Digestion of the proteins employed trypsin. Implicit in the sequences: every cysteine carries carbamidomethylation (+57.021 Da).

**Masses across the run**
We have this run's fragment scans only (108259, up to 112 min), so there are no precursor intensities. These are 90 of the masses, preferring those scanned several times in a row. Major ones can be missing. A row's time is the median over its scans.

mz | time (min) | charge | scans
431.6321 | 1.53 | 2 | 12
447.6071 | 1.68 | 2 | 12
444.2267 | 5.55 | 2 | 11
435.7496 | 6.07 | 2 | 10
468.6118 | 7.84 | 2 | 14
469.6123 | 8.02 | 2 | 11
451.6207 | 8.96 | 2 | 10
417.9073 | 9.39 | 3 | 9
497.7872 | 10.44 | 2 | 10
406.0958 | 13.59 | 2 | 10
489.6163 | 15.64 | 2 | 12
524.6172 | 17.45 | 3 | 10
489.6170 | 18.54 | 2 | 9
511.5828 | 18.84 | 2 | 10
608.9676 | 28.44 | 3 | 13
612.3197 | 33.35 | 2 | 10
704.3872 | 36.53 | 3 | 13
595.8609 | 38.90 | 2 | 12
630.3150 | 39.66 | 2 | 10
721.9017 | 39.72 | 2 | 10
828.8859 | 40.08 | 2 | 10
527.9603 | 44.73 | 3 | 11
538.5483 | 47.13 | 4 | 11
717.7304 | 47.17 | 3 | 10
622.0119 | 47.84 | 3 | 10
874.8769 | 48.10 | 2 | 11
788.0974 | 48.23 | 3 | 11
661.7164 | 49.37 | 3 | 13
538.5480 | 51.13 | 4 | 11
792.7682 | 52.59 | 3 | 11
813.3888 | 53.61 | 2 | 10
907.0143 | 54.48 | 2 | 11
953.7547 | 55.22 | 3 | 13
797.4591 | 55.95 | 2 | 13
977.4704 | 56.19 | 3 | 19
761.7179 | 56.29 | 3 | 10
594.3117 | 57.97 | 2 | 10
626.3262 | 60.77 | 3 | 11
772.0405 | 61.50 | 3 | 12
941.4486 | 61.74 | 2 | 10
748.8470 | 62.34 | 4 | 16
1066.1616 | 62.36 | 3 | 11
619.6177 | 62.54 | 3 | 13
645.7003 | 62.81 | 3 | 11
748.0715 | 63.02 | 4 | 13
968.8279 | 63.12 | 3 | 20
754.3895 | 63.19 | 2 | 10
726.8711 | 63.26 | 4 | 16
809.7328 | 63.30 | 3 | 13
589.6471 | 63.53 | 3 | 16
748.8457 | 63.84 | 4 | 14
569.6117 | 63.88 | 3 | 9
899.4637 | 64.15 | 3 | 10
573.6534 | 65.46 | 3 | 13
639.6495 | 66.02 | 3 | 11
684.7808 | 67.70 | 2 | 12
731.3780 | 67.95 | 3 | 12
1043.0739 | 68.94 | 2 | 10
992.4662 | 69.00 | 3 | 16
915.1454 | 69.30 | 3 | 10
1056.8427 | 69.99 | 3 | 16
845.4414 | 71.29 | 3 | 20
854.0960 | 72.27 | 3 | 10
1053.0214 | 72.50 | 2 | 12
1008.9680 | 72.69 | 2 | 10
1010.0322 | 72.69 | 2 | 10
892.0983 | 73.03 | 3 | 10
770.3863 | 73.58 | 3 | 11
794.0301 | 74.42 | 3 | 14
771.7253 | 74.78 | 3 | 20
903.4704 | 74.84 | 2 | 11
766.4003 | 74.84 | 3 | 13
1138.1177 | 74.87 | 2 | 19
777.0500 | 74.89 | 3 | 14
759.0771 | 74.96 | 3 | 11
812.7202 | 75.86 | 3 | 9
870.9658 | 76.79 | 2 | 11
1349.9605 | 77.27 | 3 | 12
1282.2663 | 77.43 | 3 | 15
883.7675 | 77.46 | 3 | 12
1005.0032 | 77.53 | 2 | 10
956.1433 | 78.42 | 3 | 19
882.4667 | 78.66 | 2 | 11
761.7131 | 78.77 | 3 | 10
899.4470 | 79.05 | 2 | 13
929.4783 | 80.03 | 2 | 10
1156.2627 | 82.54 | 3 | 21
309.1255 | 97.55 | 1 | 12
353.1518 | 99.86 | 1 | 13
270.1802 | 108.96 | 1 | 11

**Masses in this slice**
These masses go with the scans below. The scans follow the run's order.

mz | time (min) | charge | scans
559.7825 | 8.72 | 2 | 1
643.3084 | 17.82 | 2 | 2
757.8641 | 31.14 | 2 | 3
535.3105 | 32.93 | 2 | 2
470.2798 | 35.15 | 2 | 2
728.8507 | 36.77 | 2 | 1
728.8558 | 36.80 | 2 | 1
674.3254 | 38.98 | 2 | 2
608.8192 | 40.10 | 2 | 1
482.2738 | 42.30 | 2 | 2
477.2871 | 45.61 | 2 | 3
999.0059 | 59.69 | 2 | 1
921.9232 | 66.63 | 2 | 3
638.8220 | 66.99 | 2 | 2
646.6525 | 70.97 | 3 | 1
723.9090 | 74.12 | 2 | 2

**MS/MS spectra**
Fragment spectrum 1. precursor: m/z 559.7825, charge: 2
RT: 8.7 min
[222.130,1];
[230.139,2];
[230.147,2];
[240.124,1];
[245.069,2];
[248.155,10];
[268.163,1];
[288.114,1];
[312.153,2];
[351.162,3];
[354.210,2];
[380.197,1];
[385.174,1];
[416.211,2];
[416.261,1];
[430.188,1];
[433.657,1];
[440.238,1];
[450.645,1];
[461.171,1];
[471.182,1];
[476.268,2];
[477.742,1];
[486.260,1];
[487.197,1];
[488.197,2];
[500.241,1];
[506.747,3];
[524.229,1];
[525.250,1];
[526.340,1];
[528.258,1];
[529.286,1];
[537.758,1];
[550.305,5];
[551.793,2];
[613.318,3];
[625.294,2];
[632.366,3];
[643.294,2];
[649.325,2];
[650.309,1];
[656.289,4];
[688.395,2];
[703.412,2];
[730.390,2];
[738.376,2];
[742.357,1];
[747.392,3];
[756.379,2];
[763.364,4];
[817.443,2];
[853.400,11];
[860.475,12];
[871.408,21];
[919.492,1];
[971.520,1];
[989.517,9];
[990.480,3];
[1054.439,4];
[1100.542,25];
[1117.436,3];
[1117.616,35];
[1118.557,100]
Fragment ions:
248.155 y2 +TK
476.268 y4 +ID
632.366 y5 +R
747.392 y6 +D
860.475 y7 +L
989.517 y8 +E
487.197 b4
643.294 b5 +R
756.379 b6 +I
871.408 b7 +D
230.147 y2-H2O
486.260 y8-H2O++
625.294 b5-H2O
738.376 b6-H2O
853.400 b7-H2O
1118.557 p
500.241 int DRID
ID: EELDRIDTK
Chance of being right: 0.99

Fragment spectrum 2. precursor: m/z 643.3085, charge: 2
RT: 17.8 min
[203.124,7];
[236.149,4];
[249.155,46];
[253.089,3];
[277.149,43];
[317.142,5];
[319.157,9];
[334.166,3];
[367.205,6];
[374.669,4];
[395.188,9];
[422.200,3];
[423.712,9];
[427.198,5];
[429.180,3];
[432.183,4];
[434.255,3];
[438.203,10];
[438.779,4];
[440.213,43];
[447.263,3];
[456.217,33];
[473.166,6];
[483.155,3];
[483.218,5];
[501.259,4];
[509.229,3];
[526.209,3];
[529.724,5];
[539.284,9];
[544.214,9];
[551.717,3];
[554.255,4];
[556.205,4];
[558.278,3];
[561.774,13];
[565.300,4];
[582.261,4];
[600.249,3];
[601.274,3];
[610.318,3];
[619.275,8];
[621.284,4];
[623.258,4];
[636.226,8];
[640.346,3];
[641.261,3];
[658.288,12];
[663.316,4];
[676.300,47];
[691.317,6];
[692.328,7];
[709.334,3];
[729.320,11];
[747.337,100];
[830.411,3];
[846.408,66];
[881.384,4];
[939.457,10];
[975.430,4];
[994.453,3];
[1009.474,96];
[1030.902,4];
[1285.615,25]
Fragment ions:
319.157 y3 +DGK
456.217 y4 +H
619.275 y5 +Y
676.300 y6 +G
747.337 y7 +A
846.408 y8 +V
423.712 y8++
1009.474 y9 +Y
561.774 y10++ +L
277.149 b2 +YL
440.213 b3 +Y
539.284 b4 +V
610.318 b5 +A
830.411 b7 +GY
438.203 y4-H2O
601.274 y5-H2O
658.288 y6-H2O
729.320 y7-H2O
422.200 b3-H2O
249.155 a2
1285.615 p
253.089 int HD
ID: YLYVAGYHDGK
Chance of being right: 0.99

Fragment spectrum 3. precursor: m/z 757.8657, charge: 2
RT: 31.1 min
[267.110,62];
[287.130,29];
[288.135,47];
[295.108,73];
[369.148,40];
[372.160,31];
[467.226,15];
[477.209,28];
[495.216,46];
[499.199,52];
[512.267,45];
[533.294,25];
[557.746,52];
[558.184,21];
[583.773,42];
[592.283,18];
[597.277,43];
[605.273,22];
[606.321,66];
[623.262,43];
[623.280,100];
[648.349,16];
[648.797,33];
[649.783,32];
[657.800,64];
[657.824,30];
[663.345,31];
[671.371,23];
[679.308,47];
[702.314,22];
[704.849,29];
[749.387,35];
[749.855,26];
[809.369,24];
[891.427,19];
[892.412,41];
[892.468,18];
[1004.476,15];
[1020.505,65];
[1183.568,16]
Fragment ions: none
ID: unassigned

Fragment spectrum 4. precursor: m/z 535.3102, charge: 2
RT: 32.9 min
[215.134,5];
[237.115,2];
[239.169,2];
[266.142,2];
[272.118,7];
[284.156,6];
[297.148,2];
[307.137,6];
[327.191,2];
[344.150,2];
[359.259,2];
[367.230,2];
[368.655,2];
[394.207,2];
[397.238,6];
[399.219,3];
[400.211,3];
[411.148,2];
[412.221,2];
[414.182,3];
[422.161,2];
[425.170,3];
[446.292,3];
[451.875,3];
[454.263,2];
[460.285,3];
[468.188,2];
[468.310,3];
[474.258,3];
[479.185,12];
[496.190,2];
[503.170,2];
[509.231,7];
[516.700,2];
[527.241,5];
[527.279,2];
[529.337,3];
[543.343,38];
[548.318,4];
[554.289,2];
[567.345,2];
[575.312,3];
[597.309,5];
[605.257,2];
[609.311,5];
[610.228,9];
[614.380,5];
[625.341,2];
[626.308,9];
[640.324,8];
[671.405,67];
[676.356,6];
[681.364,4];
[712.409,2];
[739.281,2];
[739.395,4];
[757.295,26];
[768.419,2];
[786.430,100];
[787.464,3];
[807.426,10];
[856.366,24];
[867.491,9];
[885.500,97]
Fragment ions:
359.259 y3 +VIK
446.292 y4 +S
543.343 y5 +P
614.380 y6 +A
671.405 y7 +G
786.430 y8 +D
885.500 y9 +V
399.219 b4
527.279 b6 +GA
768.419 y8-H2O
867.491 y9-H2O
284.156 int PSV
397.238 int PSVI
ID: AIVDGAPSVIK
Chance of being right: 0.99

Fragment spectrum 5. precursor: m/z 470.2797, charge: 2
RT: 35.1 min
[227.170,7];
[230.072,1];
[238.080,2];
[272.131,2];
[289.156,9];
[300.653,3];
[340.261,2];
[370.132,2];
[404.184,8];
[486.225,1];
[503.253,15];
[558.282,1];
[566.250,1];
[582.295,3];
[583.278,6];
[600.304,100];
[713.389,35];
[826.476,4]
Fragment ions:
289.156 y2 +NR
404.184 y3 +D
503.253 y4 +V
600.304 y5 +P
300.653 y5++
713.389 y6 +L
826.476 y7 +L
227.170 b2 +LL
340.261 b3 +L
272.131 y2-NH3
486.225 y4-NH3
582.295 y5-H2O
583.278 y5-NH3
ID: LLLPVDNR
Chance of being right: 0.99

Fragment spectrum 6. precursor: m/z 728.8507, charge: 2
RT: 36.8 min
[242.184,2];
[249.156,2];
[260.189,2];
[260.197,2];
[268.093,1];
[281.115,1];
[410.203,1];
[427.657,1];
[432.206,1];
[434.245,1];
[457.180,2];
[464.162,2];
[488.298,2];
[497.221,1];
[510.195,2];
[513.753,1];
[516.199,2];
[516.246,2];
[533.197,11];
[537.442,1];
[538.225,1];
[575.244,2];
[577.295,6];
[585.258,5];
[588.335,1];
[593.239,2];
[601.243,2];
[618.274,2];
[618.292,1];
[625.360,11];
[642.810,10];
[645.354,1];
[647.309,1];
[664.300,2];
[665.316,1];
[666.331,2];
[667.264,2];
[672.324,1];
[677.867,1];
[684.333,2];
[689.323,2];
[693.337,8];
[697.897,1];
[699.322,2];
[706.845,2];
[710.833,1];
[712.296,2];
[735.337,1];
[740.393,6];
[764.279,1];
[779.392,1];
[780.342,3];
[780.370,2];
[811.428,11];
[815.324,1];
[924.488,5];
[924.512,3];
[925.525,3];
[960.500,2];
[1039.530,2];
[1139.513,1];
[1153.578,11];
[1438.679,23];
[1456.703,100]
Fragment ions:
260.197 y2 +LK
625.360 y5 +HDL
740.393 y6 +D
811.428 y7 +A
924.512 y8 +L
1039.530 y9 +D
1153.578 y10 +N
577.295 y10++
642.810 y11++ +M
693.337 y12++ +T
533.197 b5
242.184 y2-H2O
684.333 y12-H2O++
699.322 b7-H2O
815.324 b8-NH3
1456.703 p
ID: ATMNDLADHDLLK
Chance of being right: 0.99

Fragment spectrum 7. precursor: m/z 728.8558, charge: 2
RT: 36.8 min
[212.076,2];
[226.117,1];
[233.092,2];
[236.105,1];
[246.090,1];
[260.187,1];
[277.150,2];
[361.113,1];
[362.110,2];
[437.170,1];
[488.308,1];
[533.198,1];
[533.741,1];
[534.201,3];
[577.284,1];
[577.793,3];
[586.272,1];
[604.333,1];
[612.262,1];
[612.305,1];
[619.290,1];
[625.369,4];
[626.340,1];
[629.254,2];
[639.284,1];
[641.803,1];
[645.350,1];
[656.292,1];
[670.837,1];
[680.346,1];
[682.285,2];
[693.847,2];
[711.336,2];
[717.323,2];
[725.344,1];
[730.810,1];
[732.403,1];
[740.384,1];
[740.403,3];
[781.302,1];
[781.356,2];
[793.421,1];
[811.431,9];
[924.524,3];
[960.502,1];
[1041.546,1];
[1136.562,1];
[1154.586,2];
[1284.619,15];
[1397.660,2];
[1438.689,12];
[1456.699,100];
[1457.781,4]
The same precursor as scan 6 and at about the same time. Shared peaks include scan 6's b5, y5, y6, y7 and y8.
Fragment ions:
488.308 y4
625.369 y5 +H
740.403 y6 +D
811.431 y7 +A
924.524 y8 +L
1284.619 y11 +MND
533.198 b5
717.323 b7 +LA
793.421 y7-H2O
1136.562 y10-NH3
629.254 b6-NH3
534.201 b10-NH3++
ID: ATMNDLADHDLLK
Chance of being right: 0.99

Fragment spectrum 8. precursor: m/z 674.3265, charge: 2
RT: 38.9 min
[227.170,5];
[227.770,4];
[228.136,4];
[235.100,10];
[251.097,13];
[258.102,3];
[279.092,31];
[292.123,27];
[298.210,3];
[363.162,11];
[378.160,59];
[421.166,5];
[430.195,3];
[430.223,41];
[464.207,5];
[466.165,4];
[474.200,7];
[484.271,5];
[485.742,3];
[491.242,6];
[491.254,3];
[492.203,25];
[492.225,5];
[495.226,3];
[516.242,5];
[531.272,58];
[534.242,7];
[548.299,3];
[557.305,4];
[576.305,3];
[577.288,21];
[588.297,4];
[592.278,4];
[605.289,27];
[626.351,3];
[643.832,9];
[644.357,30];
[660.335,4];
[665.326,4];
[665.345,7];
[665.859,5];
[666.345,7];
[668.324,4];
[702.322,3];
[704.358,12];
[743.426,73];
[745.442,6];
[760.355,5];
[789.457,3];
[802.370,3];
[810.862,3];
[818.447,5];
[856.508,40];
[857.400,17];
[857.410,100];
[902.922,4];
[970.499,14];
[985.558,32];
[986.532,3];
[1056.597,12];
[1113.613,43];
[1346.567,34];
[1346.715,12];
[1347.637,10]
Fragment ions:
760.355 y7
857.410 y8 +P
970.499 y9 +I
485.742 y9++
279.092 b2 +DY
378.160 b3 +V
491.254 b4 +I
588.297 b5 +P
251.097 a2
665.326 p-H2O++
1347.637 p
ID: DYVIPGNDDAIR
Chance of being right: 0.25

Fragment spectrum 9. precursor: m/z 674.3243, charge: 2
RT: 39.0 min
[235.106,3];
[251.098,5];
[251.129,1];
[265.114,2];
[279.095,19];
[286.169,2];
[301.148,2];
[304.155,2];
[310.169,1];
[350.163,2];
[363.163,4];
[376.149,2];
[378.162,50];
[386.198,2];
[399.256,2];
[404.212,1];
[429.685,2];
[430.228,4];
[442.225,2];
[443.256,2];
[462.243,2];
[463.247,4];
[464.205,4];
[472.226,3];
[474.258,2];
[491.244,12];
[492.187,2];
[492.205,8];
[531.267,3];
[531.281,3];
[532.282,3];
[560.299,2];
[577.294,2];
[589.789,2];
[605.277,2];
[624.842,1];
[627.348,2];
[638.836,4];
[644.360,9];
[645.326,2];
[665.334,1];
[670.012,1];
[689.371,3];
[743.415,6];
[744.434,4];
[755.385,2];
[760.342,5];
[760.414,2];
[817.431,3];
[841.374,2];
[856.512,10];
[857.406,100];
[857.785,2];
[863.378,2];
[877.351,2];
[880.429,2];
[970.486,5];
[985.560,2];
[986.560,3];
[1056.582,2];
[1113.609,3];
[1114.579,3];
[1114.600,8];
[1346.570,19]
Fragment ions:
474.258 y4
760.342 y7 +GND
857.406 y8 +P
970.486 y9 +I
279.095 b2 +DY
378.162 b3 +V
491.244 b4 +I
645.326 b6 +PG
251.098 a2
350.163 a3
ID: DYVIPGNDDAIR
Chance of being right: 0.65

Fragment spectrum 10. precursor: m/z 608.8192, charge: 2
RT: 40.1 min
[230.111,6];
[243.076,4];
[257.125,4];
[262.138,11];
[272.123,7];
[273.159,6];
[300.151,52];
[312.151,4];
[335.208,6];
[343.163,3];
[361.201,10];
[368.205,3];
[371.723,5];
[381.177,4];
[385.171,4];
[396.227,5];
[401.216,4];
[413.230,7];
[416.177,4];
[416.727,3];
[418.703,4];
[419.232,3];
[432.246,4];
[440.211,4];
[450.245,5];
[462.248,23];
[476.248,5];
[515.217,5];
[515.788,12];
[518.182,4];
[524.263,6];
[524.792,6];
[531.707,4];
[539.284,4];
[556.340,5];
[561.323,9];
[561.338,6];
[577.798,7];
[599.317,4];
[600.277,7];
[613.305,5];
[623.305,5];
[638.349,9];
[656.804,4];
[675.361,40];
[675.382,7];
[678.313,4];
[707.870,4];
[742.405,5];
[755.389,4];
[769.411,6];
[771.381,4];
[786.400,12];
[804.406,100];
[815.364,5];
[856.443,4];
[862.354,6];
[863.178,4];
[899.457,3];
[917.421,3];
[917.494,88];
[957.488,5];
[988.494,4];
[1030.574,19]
Fragment ions:
262.138 y2 +DK
361.201 y3 +V
462.248 y4 +T
561.323 y5 +V
675.361 y6 +N
804.406 y7 +E
917.494 y8 +L
1030.574 y9 +L
515.788 y9++
300.151 b3 +N(+0.98)AL
413.230 b4 +L
755.389 b7 +ENV
856.443 b8 +T
786.400 y7-H2O
450.245 y8-H2O++
524.263 b5-H2O
ID: N(+0.98)ALLENVTVDK
Chance of being right: 0.98

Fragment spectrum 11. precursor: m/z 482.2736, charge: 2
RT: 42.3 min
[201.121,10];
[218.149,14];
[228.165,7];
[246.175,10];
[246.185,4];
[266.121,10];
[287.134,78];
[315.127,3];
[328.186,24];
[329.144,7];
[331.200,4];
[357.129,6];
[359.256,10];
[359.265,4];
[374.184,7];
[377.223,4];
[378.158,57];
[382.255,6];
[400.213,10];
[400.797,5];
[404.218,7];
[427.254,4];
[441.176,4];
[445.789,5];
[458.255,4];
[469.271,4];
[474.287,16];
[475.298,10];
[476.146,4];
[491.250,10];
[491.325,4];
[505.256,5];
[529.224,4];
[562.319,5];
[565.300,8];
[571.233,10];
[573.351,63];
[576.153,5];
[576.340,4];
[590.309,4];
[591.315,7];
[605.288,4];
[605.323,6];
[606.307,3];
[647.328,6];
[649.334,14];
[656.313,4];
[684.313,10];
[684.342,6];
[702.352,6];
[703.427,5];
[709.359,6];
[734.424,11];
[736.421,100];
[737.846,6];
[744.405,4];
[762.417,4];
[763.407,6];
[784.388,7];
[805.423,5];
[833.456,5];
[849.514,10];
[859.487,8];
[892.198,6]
Fragment ions: none
ID: no confident match

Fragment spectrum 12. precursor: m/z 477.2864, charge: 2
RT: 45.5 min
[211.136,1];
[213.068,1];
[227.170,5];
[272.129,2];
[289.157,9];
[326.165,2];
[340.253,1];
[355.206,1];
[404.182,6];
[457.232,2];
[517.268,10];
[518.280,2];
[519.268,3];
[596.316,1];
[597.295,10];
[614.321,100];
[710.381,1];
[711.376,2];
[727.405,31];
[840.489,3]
Fragment ions: none
ID: no confident match

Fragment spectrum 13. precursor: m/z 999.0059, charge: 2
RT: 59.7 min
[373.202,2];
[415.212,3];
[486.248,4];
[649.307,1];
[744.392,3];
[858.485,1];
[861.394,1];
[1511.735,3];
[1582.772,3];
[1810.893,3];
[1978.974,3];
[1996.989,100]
Fragment ions:
373.202 y3 +PEK
744.392 y6 +NTR
1511.735 y12
1582.772 y13 +A
1810.893 y15 +LD
415.212 b4
486.248 b5 +A
649.307 b6 +Y
861.394 b8-H2O
ID: SVLDAYTENFLNTRPEK
Chance of being right: 0.90

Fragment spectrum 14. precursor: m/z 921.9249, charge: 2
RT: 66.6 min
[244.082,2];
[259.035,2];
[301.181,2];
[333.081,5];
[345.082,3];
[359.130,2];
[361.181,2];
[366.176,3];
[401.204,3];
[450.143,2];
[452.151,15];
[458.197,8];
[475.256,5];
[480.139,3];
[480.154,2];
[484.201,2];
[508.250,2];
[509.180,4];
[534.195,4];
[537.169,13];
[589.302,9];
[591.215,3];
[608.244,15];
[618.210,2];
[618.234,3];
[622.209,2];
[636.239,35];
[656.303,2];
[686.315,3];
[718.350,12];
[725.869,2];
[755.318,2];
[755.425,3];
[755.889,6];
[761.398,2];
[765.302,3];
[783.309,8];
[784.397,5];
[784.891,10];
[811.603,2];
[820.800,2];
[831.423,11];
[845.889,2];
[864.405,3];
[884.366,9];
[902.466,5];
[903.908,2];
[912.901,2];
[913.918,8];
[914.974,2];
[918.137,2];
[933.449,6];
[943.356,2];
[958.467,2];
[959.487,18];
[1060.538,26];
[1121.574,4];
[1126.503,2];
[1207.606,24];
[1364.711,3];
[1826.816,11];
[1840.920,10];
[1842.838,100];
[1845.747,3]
Fragment ions:
475.256 y5
589.302 y6 +N
718.350 y7 +E
831.423 y8 +L
902.466 y9 +A
959.487 y10 +G
1060.538 y11 +T
1207.606 y12 +F
755.889 y15++ +FGV
784.397 y16++ +G
864.405 y17++ +C
333.081 b3 +DCG
480.154 b4 +F
537.169 b5 +G
636.239 b6 +V
783.309 b7 +F
884.366 b8 +T
618.234 b6-H2O
765.302 b7-H2O
509.180 a5
608.244 a6
755.318 a7
1842.838 p
ID: DCGFGVFTGALENGGSVR
Chance of being right: 0.99

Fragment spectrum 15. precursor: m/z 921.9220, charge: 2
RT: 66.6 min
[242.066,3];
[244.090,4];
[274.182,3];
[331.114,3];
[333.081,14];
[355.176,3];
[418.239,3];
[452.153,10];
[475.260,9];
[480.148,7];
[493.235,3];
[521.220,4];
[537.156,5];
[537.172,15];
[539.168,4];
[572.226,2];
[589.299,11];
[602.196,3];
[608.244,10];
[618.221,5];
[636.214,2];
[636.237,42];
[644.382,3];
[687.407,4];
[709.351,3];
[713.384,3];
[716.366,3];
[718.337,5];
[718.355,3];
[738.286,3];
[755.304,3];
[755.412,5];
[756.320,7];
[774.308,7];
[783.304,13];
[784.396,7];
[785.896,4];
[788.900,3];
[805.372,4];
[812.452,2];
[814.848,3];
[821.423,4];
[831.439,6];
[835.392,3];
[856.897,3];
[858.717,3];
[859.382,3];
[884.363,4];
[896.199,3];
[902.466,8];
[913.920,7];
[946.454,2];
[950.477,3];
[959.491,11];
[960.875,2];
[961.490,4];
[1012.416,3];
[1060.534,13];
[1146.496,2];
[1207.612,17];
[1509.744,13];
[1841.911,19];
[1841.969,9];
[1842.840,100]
The same precursor as scan 14 and at about the same time. The peaks in common include scan 14's y6, y7, y8, y9, y10, y11, y12 and y16++.
Fragment ions:
274.182 y2 +VR
418.239 y4 +GS
475.260 y5 +G
589.299 y6 +N
718.355 y7 +E
831.439 y8 +L
902.466 y9 +A
959.491 y10 +G
1060.534 y11 +T
1207.612 y12 +F
784.396 y16++
333.081 b3 +DCG
480.148 b4 +F
537.172 b5 +G
636.237 b6 +V
783.304 b7 +F
884.363 b8 +T
1012.416 b10 +GA
608.244 a6
1842.840 p
ID: DCGFGVFTGALENGGSVR
Chance of being right: 0.99

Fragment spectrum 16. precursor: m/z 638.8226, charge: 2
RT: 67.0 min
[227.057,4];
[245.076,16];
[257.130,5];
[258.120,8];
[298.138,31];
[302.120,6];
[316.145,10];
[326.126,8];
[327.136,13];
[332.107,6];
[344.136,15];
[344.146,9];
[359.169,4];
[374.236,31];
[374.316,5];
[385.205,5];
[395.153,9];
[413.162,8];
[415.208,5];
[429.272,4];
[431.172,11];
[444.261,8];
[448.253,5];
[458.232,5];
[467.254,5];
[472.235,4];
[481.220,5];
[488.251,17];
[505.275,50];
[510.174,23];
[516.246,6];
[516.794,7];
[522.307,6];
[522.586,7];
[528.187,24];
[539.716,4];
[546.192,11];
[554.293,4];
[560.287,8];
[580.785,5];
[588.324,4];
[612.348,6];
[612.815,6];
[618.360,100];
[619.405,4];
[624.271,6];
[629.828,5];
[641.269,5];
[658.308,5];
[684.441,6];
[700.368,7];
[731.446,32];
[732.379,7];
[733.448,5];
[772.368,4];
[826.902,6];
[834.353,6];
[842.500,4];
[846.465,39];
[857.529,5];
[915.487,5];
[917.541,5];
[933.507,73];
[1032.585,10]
Fragment ions:
374.236 y3 +NLK
505.275 y4 +M
618.360 y5 +I
731.446 y6 +I
846.465 y7 +D
933.507 y8 +S
467.254 y8++
1032.585 y9 +V
516.794 y9++
245.076 b2 +ED
344.146 b3 +V
431.172 b4 +S
546.192 b5 +D
772.368 b7 +II
488.251 y4-NH3
915.487 y8-H2O
413.162 b4-H2O
528.187 b5-H2O
641.269 b6-H2O
316.145 a3
629.828 p-H2O++
ID: EDVSDIIMNLK
Chance of being right: 0.99

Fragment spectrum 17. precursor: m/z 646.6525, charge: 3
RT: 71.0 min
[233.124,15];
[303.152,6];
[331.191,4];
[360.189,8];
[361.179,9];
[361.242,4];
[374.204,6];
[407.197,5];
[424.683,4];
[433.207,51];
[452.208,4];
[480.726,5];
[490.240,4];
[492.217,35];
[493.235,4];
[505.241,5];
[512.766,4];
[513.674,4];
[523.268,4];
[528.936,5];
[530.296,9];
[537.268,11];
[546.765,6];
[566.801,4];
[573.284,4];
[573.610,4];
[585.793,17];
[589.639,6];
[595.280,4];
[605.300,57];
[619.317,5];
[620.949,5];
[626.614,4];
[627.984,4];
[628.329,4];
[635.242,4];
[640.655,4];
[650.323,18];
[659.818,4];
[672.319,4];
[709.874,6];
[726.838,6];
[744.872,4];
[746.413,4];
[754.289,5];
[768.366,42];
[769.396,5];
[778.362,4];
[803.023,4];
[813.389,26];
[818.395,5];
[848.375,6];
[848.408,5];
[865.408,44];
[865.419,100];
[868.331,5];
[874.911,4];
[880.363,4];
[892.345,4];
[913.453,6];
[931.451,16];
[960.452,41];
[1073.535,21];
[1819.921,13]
Fragment ions:
361.179 y3 +GER
492.217 y4 +M
605.300 y5 +L
303.152 y5++
768.366 y6 +Y
865.419 y7 +P
433.207 y7++
650.323 b6
813.389 b7 +Y
407.197 b7++
960.452 b8 +F
480.726 b8++
1073.535 b9 +L
537.268 b9++
585.793 b10++ +P
848.408 y7-NH3
640.655 p-H2O+++
374.204 int LPY
505.241 int PYLM
ID: LGENHVYFLPYLMGER
Chance of being right: 0.99

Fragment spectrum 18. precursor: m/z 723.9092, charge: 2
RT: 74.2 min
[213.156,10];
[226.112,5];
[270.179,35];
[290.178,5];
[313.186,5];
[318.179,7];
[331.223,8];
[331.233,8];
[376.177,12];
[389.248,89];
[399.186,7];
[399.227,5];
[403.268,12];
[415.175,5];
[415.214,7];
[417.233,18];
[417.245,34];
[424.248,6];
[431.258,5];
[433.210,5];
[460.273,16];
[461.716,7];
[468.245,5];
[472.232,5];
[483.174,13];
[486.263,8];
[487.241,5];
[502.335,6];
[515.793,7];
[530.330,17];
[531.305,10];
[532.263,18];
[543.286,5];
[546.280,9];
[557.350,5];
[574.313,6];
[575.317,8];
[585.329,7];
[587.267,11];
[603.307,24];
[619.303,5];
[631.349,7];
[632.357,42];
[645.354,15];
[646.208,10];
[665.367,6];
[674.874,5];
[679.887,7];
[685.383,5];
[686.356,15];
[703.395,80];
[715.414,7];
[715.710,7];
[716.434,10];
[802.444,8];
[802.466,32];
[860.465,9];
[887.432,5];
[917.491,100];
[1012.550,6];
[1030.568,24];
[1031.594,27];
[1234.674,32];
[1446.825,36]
Fragment ions:
331.233 y3 +LAK
460.273 y4 +E
531.305 y5 +A
632.357 y6 +T
703.395 y7 +A
802.466 y8 +V
917.491 y9 +D
1030.568 y10 +I
515.793 y10++
1234.674 y12 +GF
213.156 b2 +VI
270.179 b3 +G
417.245 b4 +F
530.330 b5 +I
645.354 b6 +D
685.383 y7-H2O
686.356 y7-NH3
1012.550 y10-H2O
665.367 y13-H2O++
502.335 a5
318.179 int IGF
415.214 int TAEL
ID: VIGFIDVATAELAK
Chance of being right: 0.99

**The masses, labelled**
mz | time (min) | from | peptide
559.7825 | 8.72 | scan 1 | EELDRIDTK
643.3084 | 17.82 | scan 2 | YLYVAGYHDGK
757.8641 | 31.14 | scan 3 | unknown
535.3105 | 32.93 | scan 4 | AIVDGAPSVIK
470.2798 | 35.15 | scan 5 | LLLPVDNR
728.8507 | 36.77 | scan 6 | ATMNDLADHDLLK
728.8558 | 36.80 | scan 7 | ATMNDLADHDLLK
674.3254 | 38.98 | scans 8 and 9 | DYVIPGNDDAIR (uncertain)
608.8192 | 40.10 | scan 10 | N(+0.98)ALLENVTVDK
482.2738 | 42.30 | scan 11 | unknown
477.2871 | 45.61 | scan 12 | unknown
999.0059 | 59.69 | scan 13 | SVLDAYTENFLNTRPEK
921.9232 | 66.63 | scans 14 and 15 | DCGFGVFTGALENGGSVR
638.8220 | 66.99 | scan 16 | EDVSDIIMNLK
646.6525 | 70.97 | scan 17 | LGENHVYFLPYLMGER
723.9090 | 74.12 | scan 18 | VIGFIDVATAELAK